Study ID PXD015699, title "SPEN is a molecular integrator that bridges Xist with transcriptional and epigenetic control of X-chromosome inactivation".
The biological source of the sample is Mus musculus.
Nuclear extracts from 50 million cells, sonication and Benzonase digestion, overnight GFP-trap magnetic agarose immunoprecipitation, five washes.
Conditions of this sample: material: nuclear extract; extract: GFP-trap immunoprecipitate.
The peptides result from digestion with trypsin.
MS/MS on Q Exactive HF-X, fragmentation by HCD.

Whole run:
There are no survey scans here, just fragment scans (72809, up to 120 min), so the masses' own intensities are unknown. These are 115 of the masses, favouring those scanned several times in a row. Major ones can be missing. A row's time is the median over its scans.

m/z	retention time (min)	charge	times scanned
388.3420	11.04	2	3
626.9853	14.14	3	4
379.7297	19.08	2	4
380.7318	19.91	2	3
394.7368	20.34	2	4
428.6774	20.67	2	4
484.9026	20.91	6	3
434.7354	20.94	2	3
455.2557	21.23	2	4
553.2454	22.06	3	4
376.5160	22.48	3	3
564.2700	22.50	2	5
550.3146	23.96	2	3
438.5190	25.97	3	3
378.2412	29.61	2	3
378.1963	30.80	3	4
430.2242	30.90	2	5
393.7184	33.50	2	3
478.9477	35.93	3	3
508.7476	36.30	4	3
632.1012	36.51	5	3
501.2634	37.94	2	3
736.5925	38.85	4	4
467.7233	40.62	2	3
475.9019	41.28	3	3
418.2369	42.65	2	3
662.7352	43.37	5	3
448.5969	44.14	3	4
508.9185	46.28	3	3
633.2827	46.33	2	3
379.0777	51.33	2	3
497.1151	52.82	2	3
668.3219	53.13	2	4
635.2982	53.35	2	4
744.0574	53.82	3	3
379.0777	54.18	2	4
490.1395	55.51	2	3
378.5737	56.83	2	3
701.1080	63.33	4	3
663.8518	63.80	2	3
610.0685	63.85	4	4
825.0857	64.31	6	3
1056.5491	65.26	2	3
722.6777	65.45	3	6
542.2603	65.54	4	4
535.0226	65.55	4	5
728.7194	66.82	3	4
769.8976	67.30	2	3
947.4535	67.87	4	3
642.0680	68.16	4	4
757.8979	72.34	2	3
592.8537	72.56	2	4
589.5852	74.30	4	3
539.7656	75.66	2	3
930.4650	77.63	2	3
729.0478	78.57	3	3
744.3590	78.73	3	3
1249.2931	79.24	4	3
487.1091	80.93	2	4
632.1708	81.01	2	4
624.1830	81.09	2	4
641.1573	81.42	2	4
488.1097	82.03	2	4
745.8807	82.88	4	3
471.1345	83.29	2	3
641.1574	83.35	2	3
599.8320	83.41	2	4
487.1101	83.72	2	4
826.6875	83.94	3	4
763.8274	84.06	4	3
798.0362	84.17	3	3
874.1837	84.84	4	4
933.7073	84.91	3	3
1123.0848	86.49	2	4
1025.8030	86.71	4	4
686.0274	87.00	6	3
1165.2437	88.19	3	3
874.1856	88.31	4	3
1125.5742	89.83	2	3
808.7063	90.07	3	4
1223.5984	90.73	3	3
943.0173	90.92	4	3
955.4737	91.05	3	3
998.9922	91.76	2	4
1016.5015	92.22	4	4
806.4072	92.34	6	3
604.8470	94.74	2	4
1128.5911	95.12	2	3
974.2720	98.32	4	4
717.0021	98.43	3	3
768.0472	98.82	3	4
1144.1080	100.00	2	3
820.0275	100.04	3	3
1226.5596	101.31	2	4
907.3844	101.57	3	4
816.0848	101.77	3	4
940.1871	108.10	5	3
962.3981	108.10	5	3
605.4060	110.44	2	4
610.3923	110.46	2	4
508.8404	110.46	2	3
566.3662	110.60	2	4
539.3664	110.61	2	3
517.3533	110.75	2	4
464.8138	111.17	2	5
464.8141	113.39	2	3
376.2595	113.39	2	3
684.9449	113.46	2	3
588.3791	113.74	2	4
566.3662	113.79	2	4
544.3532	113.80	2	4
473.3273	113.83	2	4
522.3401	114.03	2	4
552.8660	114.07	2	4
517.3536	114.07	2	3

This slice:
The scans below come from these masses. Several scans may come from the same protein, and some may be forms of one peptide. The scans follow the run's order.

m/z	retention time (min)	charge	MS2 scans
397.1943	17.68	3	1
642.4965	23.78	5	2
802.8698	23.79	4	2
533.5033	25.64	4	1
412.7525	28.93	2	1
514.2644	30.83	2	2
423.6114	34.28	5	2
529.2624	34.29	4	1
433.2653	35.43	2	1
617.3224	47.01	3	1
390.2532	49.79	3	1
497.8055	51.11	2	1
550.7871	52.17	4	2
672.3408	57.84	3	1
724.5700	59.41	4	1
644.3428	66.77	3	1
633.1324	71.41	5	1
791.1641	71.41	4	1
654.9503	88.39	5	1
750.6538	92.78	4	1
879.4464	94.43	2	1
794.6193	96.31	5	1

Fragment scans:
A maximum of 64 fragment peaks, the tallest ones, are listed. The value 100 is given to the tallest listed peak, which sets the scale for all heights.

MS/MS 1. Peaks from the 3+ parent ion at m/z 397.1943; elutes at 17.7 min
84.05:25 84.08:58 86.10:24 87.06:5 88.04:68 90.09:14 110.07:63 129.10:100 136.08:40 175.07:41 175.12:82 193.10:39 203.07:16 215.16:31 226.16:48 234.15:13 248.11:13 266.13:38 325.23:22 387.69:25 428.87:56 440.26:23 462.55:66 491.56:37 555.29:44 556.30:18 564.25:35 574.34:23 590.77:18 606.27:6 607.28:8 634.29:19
Annotation: 226.16 y_2; 325.23 y_3; 440.26 y_4; 555.29 y_5; 266.13 b_3; 564.25 b_7; 248.11 b_3-H2O; 88.04 immonium D; 110.07 immonium H
Peptide: GAHPSGGADDVAK[Label:13C(6)15N(2)] (secure, 99%)
Source protein: Cytoskeleton-associated protein 4 (Ckap4, Q8BMK4)

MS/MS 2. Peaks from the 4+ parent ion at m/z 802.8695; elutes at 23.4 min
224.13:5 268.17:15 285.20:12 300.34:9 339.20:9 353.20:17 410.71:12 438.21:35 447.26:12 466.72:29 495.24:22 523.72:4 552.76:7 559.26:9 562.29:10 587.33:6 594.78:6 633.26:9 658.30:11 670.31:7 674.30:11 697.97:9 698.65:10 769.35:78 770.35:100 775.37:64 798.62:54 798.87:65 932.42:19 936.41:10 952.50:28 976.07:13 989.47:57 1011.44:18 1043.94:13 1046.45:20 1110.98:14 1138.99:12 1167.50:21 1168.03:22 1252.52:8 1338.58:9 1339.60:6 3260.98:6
Annotation: 447.26 y_4; 224.13 y_4^2; 562.29 y_5; 438.21 y_8^2; 932.42 y_9; 466.72 y_9^2; 989.47 y_10; 495.24 y_10^2; 559.26 y_11^2; 594.78 y_12^2; 1043.94 y_19^2; 1252.52 y_24^2; 285.20 b_2; 353.20 b_5^2; 410.71 b_6^2; 674.30 b_17^3; 1046.45 b_18^2; 697.97 b_18^3; 1138.99 b_20^2; 1167.50 b_21^2; 268.17 b_2-NH3; 552.76 b_10-H2O^2; 798.62 precursor-NH3^4; 798.87 precursor-NH3^4 isotope
Peptide: KRPWHDGSGTSEHREMEAQGGPSEDRGSK (probable, 90%)
Source protein: pre-mRNA 3' end processing protein WDR33 (Wdr33, Q8K4P0)

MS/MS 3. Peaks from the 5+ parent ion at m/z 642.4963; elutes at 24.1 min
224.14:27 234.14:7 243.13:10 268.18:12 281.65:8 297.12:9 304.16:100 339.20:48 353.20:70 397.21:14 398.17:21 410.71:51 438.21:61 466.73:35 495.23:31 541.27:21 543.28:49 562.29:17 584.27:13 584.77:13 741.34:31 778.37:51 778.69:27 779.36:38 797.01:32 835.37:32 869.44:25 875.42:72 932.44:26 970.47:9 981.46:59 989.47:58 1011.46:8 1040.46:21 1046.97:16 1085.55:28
Same neutral mass as scan 2, at another charge. Shared peaks include scan 2's b_5^2, b_6^2, y_4^2, y_5, y_8^2, y_9^2, y_10 and y_10^2.
Annotation: 234.14 y_2; 224.14 y_4^2; 562.29 y_5; 281.65 y_5^2; 778.37 y_7; 875.42 y_8; 438.21 y_8^2; 932.44 y_9; 466.73 y_9^2; 989.47 y_10; 495.23 y_10^2; 797.01 y_23^3; 835.37 y_24^3; 353.20 b_5^2; 410.71 b_6^2; 778.69 b_21^3; 268.18 b_2-NH3
Peptide: KRPWHDGSGTSEHREMEAQGGPSEDRGSK (probable, 90%)
Source protein: pre-mRNA 3' end processing protein WDR33 (Wdr33, Q8K4P0)

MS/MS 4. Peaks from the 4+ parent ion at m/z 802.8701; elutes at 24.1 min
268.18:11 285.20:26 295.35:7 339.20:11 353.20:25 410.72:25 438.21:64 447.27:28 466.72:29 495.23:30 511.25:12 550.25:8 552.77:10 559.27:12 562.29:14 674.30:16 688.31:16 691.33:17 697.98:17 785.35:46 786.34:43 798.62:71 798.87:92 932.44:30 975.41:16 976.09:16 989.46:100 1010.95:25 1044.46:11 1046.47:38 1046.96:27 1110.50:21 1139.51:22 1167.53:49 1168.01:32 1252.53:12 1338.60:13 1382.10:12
The same precursor as scan 2. Shared peaks include that scan's y_5, y_8^2, y_9, y_9^2, y_10, y_10^2, y_11^2 and y_24^2.
Annotation: 447.27 y_4; 562.29 y_5; 691.33 y_6; 438.21 y_8^2; 932.44 y_9; 466.72 y_9^2; 989.46 y_10; 495.23 y_10^2; 559.27 y_11^2; 1252.53 y_24^2; 975.41 y_27^3; 285.20 b_2; 353.20 b_5^2; 410.72 b_6^2; 511.25 b_9^2; 1338.60 b_12; 1010.95 b_17^2; 674.30 b_17^3; 1046.47 b_18^2; 697.98 b_18^3; 1110.50 b_19^2; 1167.53 b_21^2; 550.25 y_11-H2O^2; 268.18 b_2-NH3; 552.77 b_10-H2O^2; 798.62 precursor-NH3^4; 798.87 precursor-NH3^4 isotope
Peptide: KRPWHDGSGTSEHREMEAQGGPSEDRGSK (probable, 90%)
Source protein: pre-mRNA 3' end processing protein WDR33 (Wdr33, Q8K4P0)

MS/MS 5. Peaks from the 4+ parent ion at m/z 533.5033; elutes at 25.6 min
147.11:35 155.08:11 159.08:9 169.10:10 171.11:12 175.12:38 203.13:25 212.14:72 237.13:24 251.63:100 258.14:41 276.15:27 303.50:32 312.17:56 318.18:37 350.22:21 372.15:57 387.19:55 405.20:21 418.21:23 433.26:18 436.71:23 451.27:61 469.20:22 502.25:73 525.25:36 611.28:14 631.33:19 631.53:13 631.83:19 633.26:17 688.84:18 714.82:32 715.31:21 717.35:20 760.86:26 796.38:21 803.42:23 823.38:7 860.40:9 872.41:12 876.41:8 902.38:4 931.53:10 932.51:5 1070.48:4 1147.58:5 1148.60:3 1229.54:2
Annotation: 147.11 y_1; 803.42 y_7; 931.53 y_8; 1147.58 y_10; 688.84 y_12^2; 717.35 y_13^2; 760.86 y_14^2; 796.38 y_15^2; 372.15 b_3; 469.20 b_4; 611.28 b_6; 258.14 y_2-NH3; 823.38 y_16-NH3^2; 387.19 int EKE
Peptide: NEQPAASGNDSEKEQASLQK (secure, 99%)
Source protein: Aurora kinase A (Aurka, P97477)

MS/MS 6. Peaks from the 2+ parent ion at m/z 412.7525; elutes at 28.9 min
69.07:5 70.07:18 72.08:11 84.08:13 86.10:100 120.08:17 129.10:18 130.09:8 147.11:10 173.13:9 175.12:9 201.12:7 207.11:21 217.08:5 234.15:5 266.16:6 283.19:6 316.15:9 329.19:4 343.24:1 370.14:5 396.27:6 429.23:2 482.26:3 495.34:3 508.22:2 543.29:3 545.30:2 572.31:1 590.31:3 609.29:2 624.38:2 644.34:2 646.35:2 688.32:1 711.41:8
Annotation: 283.19 y_2; 396.27 y_3; 495.34 y_4; 624.38 y_5; 711.41 y_6; 201.12 b_2; 429.23 b_4; 266.16 y_2-NH3; 173.13 a_2; 217.08 int SE; 316.15 int SEV; 72.08 immonium V; 86.10 immonium L/I
Peptide: ISEVLQK[Label:13C(6)15N(2)] (secure, 99%)
Source protein: Cytoskeleton-associated protein 4 (Ckap4, Q8BMK4)

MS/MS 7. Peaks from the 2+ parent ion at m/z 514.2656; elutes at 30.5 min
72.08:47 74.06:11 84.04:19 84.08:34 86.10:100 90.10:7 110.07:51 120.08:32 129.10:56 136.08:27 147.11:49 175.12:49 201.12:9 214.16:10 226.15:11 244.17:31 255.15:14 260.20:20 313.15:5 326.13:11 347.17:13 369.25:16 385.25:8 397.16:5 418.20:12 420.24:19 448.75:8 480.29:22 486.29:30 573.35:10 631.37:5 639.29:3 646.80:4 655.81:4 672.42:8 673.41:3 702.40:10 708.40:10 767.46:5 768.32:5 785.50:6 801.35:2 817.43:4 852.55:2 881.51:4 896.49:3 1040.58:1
Annotation: 147.11 y_1; 260.20 y_2; 631.37 y_5; 702.40 y_6; 420.24 y_7^2; 896.49 y_8; 448.75 y_8^2; 326.13 b_3; 397.16 b_4; 639.29 b_6; 129.10 y_1-H2O; 84.04 immonium E-H2O; 84.08 immonium K-NH3; 86.10 immonium L/I; 110.07 immonium H
Peptide: MGHALEEIK (secure, 99%)
Source protein: KH domain-containing, RNA-binding, signal transduction-associated protein 3 (Khdrbs3, Q9R226)

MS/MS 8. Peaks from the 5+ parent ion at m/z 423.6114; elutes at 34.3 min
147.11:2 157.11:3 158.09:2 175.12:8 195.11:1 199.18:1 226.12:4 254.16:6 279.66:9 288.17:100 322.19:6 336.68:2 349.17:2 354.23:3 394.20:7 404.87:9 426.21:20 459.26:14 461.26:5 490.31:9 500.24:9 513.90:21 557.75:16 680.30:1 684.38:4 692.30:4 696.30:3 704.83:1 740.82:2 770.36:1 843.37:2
Annotation: 175.12 y_1; 322.19 y_2; 288.17 y_4^2; 254.16 b_2; 426.21 b_4; 349.17 b_6^2; 404.87 b_10^3; 770.36 b_13^2; 513.90 b_13^3; 157.11 y_1-H2O; 158.09 y_1-NH3; 461.26 y_3-NH3; 279.66 y_4-NH3^2; 336.68 y_5-H2O^2; 394.20 y_6-H2O^2; 500.24 y_8-H2O^2; 696.30 int PRDPDD
Peptide: RPGDDRFPRDPDDPRFR (probable, 90%)
Source protein: pre-mRNA 3' end processing protein WDR33 (Wdr33, Q8K4P0)

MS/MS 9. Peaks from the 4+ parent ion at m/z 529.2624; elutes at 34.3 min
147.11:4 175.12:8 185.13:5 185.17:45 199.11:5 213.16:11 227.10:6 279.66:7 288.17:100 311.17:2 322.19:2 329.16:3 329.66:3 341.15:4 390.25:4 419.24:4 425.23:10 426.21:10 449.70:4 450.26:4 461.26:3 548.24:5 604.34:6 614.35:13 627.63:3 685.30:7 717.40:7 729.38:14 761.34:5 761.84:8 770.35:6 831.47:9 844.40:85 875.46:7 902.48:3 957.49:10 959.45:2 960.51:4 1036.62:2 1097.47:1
The same neutral mass as scan 8, at another charge and at about the same time. The peaks in common include that scan's b_4, b_13^2, y_1, y_2 and y_4^2.
Annotation: 175.12 y_1; 322.19 y_2; 288.17 y_4^2; 426.21 b_4; 844.40 b_7; 770.35 b_13^2; 461.26 y_3-NH3; 279.66 y_4-NH3^2; 761.34 b_13-H2O^2; 761.84 b_13-NH3^2
Peptide: RPGDDRFPRDPDDPRFR (probable, 90%)
Source protein: pre-mRNA 3' end processing protein WDR33 (Wdr33, Q8K4P0)

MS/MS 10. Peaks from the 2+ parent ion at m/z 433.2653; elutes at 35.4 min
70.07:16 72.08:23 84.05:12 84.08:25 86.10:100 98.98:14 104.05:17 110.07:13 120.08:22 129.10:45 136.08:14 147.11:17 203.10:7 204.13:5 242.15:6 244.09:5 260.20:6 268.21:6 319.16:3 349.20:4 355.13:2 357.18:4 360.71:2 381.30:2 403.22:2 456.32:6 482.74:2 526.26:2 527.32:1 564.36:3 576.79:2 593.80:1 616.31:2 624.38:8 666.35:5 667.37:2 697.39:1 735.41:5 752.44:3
Annotation: 147.11 y_1; 260.20 y_2; 624.38 y_5; 752.44 y_6; 242.15 b_2; 129.10 y_1-H2O; 735.41 y_6-NH3; 84.05 immonium Q-NH3; 84.08 immonium K-NH3; 86.10 immonium L/I; 110.07 immonium H
Peptide: LQNIHLK (uncertain, 50%); LQNEILK[Label:13C(6)15N(2)] (outside chance, 15%)
More than one peptide fits the precursor and some of the fragments.
Source protein: Golgi-associated RAB2 interactor protein 2 (Garin2, D3YV92), if the peptide is right

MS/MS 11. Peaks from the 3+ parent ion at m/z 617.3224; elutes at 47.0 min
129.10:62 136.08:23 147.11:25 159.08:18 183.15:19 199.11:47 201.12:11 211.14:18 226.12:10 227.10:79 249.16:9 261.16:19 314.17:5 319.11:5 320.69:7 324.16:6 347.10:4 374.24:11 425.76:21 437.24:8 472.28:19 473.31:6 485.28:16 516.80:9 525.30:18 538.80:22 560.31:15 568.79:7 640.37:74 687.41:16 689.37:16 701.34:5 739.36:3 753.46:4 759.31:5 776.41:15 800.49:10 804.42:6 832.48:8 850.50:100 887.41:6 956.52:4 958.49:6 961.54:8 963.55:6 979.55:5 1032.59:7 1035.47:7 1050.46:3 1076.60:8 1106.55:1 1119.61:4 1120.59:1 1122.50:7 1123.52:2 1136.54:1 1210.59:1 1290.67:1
Annotation: 147.11 y_1; 261.16 y_2; 374.24 y_3; 473.31 y_4; 687.41 y_6; 800.49 y_7; 963.55 y_8; 759.31 b_7; 887.41 b_8; 1050.46 b_9; 129.10 y_1-H2O; 159.08 a_2; 136.08 immonium Y
Peptide: GEGKEEEKYIDVVINK (secure, 99%)
Source protein: KH domain-containing, RNA-binding, signal transduction-associated protein 3 (Khdrbs3, Q9R226)
Probably mixed in: SAPEPLPAPEVK (2+, m/z 617.84): 472.28 y_4; 640.37 y_6; 850.50 y_8; 979.55 y_9; 1076.60 y_10

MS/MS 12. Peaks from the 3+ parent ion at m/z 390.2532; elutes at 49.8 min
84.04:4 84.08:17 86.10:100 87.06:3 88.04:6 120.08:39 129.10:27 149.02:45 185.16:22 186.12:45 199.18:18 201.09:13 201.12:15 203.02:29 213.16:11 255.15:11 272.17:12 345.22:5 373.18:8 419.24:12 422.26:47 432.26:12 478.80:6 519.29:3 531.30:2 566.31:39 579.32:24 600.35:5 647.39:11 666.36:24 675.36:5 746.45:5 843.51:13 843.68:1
Annotation: 519.29 y_4; 647.39 y_5; 746.45 y_6; 843.51 y_7; 422.26 y_7^2; 478.80 y_8^2; 213.16 b_2; 129.10 y_1-H2O; 185.16 a_2; 373.18 int QFP; 600.35 int PVKQF; 84.04 immonium Q-NH3; 84.08 immonium K-NH3; 86.10 immonium L/I; 120.08 immonium F
Peptide: VLIPVKQFPK (secure, 99%)
Source protein: KH domain-containing, RNA-binding, signal transduction-associated protein 3 (Khdrbs3, Q9R226)

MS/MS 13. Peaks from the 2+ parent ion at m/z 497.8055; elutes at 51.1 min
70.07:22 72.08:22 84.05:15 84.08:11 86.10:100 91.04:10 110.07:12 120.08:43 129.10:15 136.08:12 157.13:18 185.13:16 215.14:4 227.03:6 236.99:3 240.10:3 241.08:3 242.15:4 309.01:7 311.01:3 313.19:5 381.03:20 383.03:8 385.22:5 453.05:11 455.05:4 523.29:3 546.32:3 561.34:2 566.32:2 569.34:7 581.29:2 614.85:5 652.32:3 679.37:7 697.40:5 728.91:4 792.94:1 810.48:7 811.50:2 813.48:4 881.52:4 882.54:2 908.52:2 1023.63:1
Annotation: 385.22 y_3; 569.34 y_5; 697.40 y_6; 810.48 y_7; 881.52 y_8; 185.13 b_2; 157.13 a_2; 313.19 int ALQ; 84.05 immonium E-H2O; 86.10 immonium L/I
Peptide: LALQALTEK[Label:13C(6)15N(2)] (favoured, 75%)
Source protein: Cytoskeleton-associated protein 4 (Ckap4, Q8BMK4), if the peptide is right

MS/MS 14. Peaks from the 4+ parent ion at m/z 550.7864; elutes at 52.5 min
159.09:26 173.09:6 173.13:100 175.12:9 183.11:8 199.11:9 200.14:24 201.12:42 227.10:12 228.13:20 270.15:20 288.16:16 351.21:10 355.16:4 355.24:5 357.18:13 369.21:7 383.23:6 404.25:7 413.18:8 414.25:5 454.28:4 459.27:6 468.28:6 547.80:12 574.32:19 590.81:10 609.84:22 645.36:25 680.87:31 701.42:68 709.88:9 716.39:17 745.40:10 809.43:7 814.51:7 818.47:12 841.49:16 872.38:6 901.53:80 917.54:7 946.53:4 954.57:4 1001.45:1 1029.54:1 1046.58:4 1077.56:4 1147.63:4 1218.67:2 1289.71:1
Annotation: 818.47 y_7; 917.54 y_8; 459.27 y_8^2; 1046.58 y_9; 1147.63 y_10; 574.32 y_10^2; 1218.67 y_11; 609.84 y_11^2; 1289.71 y_12; 645.36 y_12^2; 680.87 y_13^2; 716.39 y_14^2; 809.43 y_15^2; 228.13 b_2; 357.18 b_3; 200.14 a_2; 413.18 int PEW; 159.09 immonium W
Peptide: NLEPEWAAAATEVKEQTKGK (secure, 99%)
Source protein: Protein disulfide-isomerase A6 (Pdia6, Q922R8)

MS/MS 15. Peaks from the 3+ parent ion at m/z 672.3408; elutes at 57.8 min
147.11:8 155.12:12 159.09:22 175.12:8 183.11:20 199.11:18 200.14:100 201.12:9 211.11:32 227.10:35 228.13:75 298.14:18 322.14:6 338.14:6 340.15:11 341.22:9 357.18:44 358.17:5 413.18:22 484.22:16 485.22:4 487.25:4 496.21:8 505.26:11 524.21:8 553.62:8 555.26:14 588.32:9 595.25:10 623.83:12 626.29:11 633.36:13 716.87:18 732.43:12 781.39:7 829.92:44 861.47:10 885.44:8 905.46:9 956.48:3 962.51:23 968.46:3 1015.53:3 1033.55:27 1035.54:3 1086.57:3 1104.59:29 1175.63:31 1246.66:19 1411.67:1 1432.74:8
Relative to scan 14, the neutral mass is about 185.12 Da lighter. Recurring here: scan 14's b_2 and b_3. Moved by the same mass: that scan's y_7 to 633.36 (y_5 here), y_8 to 732.43 (y_6 here), y_9 to 861.47 (y_7 here), y_10 to 962.51 (y_8 here), y_11 to 1033.55 (y_9 here).
Annotation: 147.11 y_1; 505.26 y_4; 633.36 y_5; 732.43 y_6; 861.47 y_7; 962.51 y_8; 1033.55 y_9; 1104.59 y_10; 1175.63 y_11; 588.32 y_11^2; 1246.66 y_12; 623.83 y_12^2; 1432.74 y_13; 716.87 y_13^2; 781.39 y_14^2; 829.92 y_15^2; 553.62 y_15^3; 228.13 b_2; 357.18 b_3; 487.25 y_4-H2O; 885.44 y_16-H2O^2; 211.11 b_2-NH3; 340.15 b_3-NH3; 200.14 a_2; 199.11 int EP-CO; 227.10 int EP; 413.18 int PEW; 484.22 int PEWA; 555.26 int PEWAA; 626.29 int PEWAAA; 159.09 immonium W
Peptide: NLEPEWAAAATEVKEQTK (secure, 99%)
Source protein: Protein disulfide-isomerase A6 (Pdia6, Q922R8)

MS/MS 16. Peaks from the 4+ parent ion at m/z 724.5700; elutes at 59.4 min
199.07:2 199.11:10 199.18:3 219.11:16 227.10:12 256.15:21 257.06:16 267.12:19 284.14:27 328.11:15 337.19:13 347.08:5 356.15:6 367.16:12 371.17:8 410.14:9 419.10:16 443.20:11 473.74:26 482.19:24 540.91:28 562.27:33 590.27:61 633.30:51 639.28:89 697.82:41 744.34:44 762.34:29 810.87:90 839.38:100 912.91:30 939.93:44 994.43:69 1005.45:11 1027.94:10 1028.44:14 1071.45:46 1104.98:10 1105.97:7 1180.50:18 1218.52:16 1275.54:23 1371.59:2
Annotation: 337.19 y_6^2; 473.74 y_9^2; 633.30 y_12^2; 697.82 y_13^2; 762.34 y_14^2; 810.87 y_15^2; 540.91 y_15^3; 839.38 y_16^2; 912.91 y_17^2; 1027.94 y_19^2; 1104.98 y_21^2; 443.20 b_4; 590.27 b_5; 744.34 b_7; 1071.45 b_10; 1218.52 b_11; 1275.54 b_12; 562.27 a_5; 199.11 int PE-CO; 227.10 int PE; 328.11 int PDD; 356.15 int PEE; 367.16 int PGPD; 482.19 int PGPDD; 1028.44 y_19^2 isotope
Peptide: GRDNFPGPDDFGPEEGFDASDEAAR[Methyl]GR (probable, 90%); GRDNFPGPDDFGPEEGFDASDEAARGR[Methyl] (outside chance, 10%)
Positional isomers that this scan does not fully resolve.
Source protein: pre-mRNA 3' end processing protein WDR33 (Wdr33, Q8K4P0)

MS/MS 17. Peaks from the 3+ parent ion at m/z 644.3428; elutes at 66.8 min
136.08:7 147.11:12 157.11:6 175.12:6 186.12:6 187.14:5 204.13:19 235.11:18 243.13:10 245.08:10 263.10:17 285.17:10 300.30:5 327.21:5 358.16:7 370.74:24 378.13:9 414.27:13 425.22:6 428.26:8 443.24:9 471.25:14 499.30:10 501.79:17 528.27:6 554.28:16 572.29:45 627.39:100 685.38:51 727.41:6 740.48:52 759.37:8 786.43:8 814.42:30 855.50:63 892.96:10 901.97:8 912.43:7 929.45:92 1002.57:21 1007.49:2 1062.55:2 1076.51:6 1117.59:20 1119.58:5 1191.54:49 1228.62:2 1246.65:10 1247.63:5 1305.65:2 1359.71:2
Annotation: 147.11 y_1; 204.13 y_2; 414.27 y_4; 627.39 y_6; 740.48 y_7; 370.74 y_7^2; 855.50 y_8; 428.26 y_8^2; 1002.57 y_9; 501.79 y_9^2; 1117.59 y_10; 1246.65 y_11; 1359.71 y_12; 285.17 b_2; 471.25 b_3; 572.29 b_4; 685.38 b_5; 814.42 b_6; 929.45 b_7; 1076.51 b_8; 1191.54 b_9; 759.37 b_12^2; 892.96 b_15^2; 186.12 y_2-H2O; 554.28 b_4-H2O; 912.43 b_7-NH3; 786.43 a_6; 235.11 int DF-CO; 243.13 int LE; 245.08 int ED; 263.10 int DF; 327.21 int IGR; 358.16 int LED; 378.13 int DFD
Peptide: RQWTLEDFDIGRPLGK (secure, 99%)
Source protein: Aurora kinase A (Aurka, P97477)

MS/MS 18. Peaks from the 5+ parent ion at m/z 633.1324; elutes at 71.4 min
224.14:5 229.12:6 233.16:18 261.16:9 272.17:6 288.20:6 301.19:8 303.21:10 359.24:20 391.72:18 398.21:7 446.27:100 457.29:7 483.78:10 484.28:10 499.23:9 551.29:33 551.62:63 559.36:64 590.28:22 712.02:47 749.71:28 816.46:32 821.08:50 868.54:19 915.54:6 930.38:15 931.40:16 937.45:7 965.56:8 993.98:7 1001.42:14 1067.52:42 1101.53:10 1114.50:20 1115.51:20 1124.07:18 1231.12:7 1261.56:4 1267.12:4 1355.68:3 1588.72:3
Annotation: 288.20 y_2; 359.24 y_3; 446.27 y_4; 559.36 y_5; 816.46 y_8; 261.16 b_2; 1067.52 b_20^2; 712.02 b_20^3; 1124.07 b_21^2; 749.71 b_21^3; 1231.12 b_23^2; 821.08 b_23^3; 233.16 a_2
Peptide: IFGANKNKPEDYQGGRTGEAIVDAALSALR (probable, 90%)
Source protein: Protein disulfide-isomerase A6 (Pdia6, Q922R8)

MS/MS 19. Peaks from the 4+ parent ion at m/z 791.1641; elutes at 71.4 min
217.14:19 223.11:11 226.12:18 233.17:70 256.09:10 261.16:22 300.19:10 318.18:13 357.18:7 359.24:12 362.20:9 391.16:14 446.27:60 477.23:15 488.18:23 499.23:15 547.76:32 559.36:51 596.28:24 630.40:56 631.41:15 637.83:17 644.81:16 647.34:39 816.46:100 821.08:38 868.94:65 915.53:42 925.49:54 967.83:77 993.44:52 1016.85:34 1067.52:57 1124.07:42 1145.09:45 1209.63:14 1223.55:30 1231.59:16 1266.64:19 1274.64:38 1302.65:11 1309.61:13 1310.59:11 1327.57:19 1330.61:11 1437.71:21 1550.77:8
Same neutral mass as scan 18, at another charge and at about the same time. Shared peaks include scan 18's b_2, b_20^2, b_21^2, b_23^3, y_3, y_4, y_5 and y_8.
Annotation: 359.24 y_3; 446.27 y_4; 559.36 y_5; 630.40 y_6; 816.46 y_8; 915.53 y_9; 1145.09 y_22^2; 967.83 y_28^3; 1016.85 y_29^3; 261.16 b_2; 318.18 b_3; 1067.52 b_20^2; 1124.07 b_21^2; 821.08 b_23^3; 233.17 a_2; 357.18 int VDAA
Peptide: IFGANKNKPEDYQGGRTGEAIVDAALSALR (probable, 90%)
Source protein: Protein disulfide-isomerase A6 (Pdia6, Q922R8)

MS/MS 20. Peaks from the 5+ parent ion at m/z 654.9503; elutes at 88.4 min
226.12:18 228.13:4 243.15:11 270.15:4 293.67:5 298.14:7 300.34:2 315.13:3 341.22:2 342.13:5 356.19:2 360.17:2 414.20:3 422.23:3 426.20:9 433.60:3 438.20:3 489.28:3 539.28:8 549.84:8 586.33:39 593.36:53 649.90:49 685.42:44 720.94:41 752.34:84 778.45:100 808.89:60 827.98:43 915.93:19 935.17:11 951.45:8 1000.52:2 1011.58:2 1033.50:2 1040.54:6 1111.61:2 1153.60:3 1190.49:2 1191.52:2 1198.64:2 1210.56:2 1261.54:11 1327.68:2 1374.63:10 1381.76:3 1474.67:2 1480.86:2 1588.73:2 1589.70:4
Annotation: 549.84 y_9^2; 593.36 y_10^2; 649.90 y_11^2; 433.60 y_11^3; 685.42 y_12^2; 720.94 y_13^2; 778.45 y_14^2; 827.98 y_15^2; 243.15 b_2; 438.20 b_7^2; 752.34 b_14^2; 808.89 b_15^2; 915.93 b_17^2; 951.45 b_18^2; 226.12 b_2-NH3; 341.22 int QLV; 342.13 int PED
Peptide: NKPEDYQGGRTGEAIVDAALSALRQLVKDR (probable, 90%)
Source protein: Protein disulfide-isomerase A6 (Pdia6, Q922R8)

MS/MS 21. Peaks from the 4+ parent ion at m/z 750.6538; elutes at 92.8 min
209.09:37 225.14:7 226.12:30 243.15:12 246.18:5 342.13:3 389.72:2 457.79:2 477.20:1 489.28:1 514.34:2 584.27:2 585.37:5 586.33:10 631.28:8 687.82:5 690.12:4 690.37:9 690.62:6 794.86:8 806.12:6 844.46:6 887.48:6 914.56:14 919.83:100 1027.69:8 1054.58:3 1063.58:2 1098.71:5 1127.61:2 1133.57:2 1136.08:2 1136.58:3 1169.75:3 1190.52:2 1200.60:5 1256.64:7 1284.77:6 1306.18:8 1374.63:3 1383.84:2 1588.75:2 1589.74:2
Against scan 20, this peptide measures about 271.13 Da lighter. The peaks in common include scan 20's b_2. Moved by the same mass, divided by the ion's charge: scan 20's y_10^2 to 457.79 (y_8^2 here), y_11^2 to 514.34 (y_9^2 here), y_13^2 to 585.37 (y_11^2 here).
Annotation: 246.18 y_2; 457.79 y_8^2; 514.34 y_9^2; 1098.71 y_10; 1169.75 y_11; 585.37 y_11^2; 1284.77 y_12; 1383.84 y_13; 806.12 y_23^3; 844.46 y_24^3; 887.48 y_25^3; 919.83 y_26^3; 690.12 y_26^4; 243.15 b_2; 584.27 b_5; 1054.58 y_21-NH3^2; 225.14 b_2-H2O; 226.12 b_2-NH3; 342.13 int PED; 690.37 y_26^4 isotope; 690.62 y_26^4 2nd isotope
Peptide: NKPEDYQGGRTGEAIVDAALSALRQLVK (probable, 90%)
Source protein: Protein disulfide-isomerase A6 (Pdia6, Q922R8)

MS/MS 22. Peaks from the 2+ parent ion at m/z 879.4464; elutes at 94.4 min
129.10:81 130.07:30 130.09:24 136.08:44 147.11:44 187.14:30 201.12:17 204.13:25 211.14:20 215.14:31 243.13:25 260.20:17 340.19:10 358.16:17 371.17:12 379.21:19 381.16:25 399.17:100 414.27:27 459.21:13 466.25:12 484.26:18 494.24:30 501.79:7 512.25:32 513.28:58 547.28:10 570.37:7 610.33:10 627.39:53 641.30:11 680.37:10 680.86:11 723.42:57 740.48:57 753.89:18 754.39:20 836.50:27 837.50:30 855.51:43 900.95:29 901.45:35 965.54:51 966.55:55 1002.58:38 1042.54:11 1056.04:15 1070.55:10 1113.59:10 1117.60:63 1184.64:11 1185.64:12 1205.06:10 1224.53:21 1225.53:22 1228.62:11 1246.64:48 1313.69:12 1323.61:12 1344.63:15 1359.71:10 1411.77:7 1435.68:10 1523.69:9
Against scan 17, the neutral mass is about 173.13 Da lighter. Recurring here: that scan's y_4, y_6, y_7, y_8, y_9, y_9^2, y_10 and y_11. Moved by the same mass: that scan's b_4 to 399.17 (b_3 here), b_5 to 512.25 (b_4 here), b_6 to 641.30 (b_5 here).
Annotation: 147.11 y_1; 204.13 y_2; 414.27 y_4; 570.37 y_5; 627.39 y_6; 740.48 y_7; 855.51 y_8; 1002.58 y_9; 501.79 y_9^2; 1117.60 y_10; 1246.64 y_11; 680.37 y_12^2; 399.17 b_3; 512.25 b_4; 641.30 b_5; 1344.63 b_11; 129.10 y_1-H2O; 130.09 y_1-NH3; 837.50 y_8-H2O; 381.16 b_3-H2O; 494.24 b_4-H2O; 371.17 a_3; 187.14 int TL-CO; 211.14 int PL; 215.14 int TL; 243.13 int LE; 358.16 int LED; 459.21 int TLED; 680.86 y_12^2 isotope
Peptide: [Gln->pyro-Glu]-QWTLEDFDIGRPLGK (secure, 99%)
Source protein: Aurora kinase A (Aurka, P97477)

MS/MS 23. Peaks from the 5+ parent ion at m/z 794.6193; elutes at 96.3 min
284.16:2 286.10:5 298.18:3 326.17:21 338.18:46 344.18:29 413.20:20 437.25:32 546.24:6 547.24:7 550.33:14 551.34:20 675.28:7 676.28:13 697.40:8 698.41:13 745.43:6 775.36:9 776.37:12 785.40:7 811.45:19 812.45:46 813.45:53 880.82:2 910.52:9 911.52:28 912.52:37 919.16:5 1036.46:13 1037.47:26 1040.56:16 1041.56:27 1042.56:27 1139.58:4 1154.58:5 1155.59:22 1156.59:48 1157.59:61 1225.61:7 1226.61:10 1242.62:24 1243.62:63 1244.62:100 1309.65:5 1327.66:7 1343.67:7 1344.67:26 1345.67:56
Annotation: none made
Peptide: no peptide assigned

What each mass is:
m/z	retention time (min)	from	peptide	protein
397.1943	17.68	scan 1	GAHPSGGADDVAK[Label:13C(6)15N(2)]	Ckap4
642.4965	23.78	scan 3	KRPWHDGSGTSEHREMEAQGGPSEDRGSK	Wdr33
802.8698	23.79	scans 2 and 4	KRPWHDGSGTSEHREMEAQGGPSEDRGSK	Wdr33
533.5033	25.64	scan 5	NEQPAASGNDSEKEQASLQK	Aurka
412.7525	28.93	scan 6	ISEVLQK[Label:13C(6)15N(2)]	Ckap4
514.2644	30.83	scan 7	MGHALEEIK	Khdrbs3
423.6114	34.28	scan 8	RPGDDRFPRDPDDPRFR	Wdr33
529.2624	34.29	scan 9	RPGDDRFPRDPDDPRFR	Wdr33
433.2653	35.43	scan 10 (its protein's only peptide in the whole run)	LQNIHLK (uncertain)	Garin2, if the peptide is right (rests on one peptide)
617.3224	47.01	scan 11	GEGKEEEKYIDVVINK	Khdrbs3
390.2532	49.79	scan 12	VLIPVKQFPK	Khdrbs3
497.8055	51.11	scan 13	LALQALTEK[Label:13C(6)15N(2)] (uncertain)	Ckap4, if the peptide is right
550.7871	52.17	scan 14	NLEPEWAAAATEVKEQTKGK	Pdia6
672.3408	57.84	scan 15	NLEPEWAAAATEVKEQTK	Pdia6
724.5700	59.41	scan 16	GRDNFPGPDDFGPEEGFDASDEAAR[Methyl]GR (site uncertain)	Wdr33
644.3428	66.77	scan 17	RQWTLEDFDIGRPLGK	Aurka
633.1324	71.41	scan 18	IFGANKNKPEDYQGGRTGEAIVDAALSALR	Pdia6
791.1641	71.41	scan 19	IFGANKNKPEDYQGGRTGEAIVDAALSALR	Pdia6
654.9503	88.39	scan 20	NKPEDYQGGRTGEAIVDAALSALRQLVKDR	Pdia6
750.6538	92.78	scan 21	NKPEDYQGGRTGEAIVDAALSALRQLVK	Pdia6
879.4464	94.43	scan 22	[Gln->pyro-Glu]-QWTLEDFDIGRPLGK	Aurka
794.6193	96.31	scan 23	no label	-

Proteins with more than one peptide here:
- Scans 1 and 6: 2 peptides of Cytoskeleton-associated protein 4 (Ckap4, Q8BMK4). These scans cover residues 22-34 and 179-185 of its 575 residues. Scan 13 may belong here too.
- Scans 2, 3, 4, 8, 9 and 16: 3 peptides of pre-mRNA 3' end processing protein WDR33 (Wdr33, Q8K4P0). These scans cover residues 1074-1090, 1113-1139 and 1226-1254 of its 1330 residues.
- Scans 5, 17 and 22: 3 peptides of Aurora kinase A (Aurka, P97477). These scans cover residues 91-110 and 117-132 of its 395 residues.
- Scans 7, 11 and 12: 3 peptides of KH domain-containing, RNA-binding, signal transduction-associated protein 3 (Khdrbs3, Q9R226). These scans cover residues 37-52, 60-69 and 144-152 of its 346 residues.
- Scans 14, 15, 18, 19, 20 and 21: 5 peptides of Protein disulfide-isomerase A6 (Pdia6, Q922R8). These scans cover residues 103-138 and 195-214 of its 440 residues.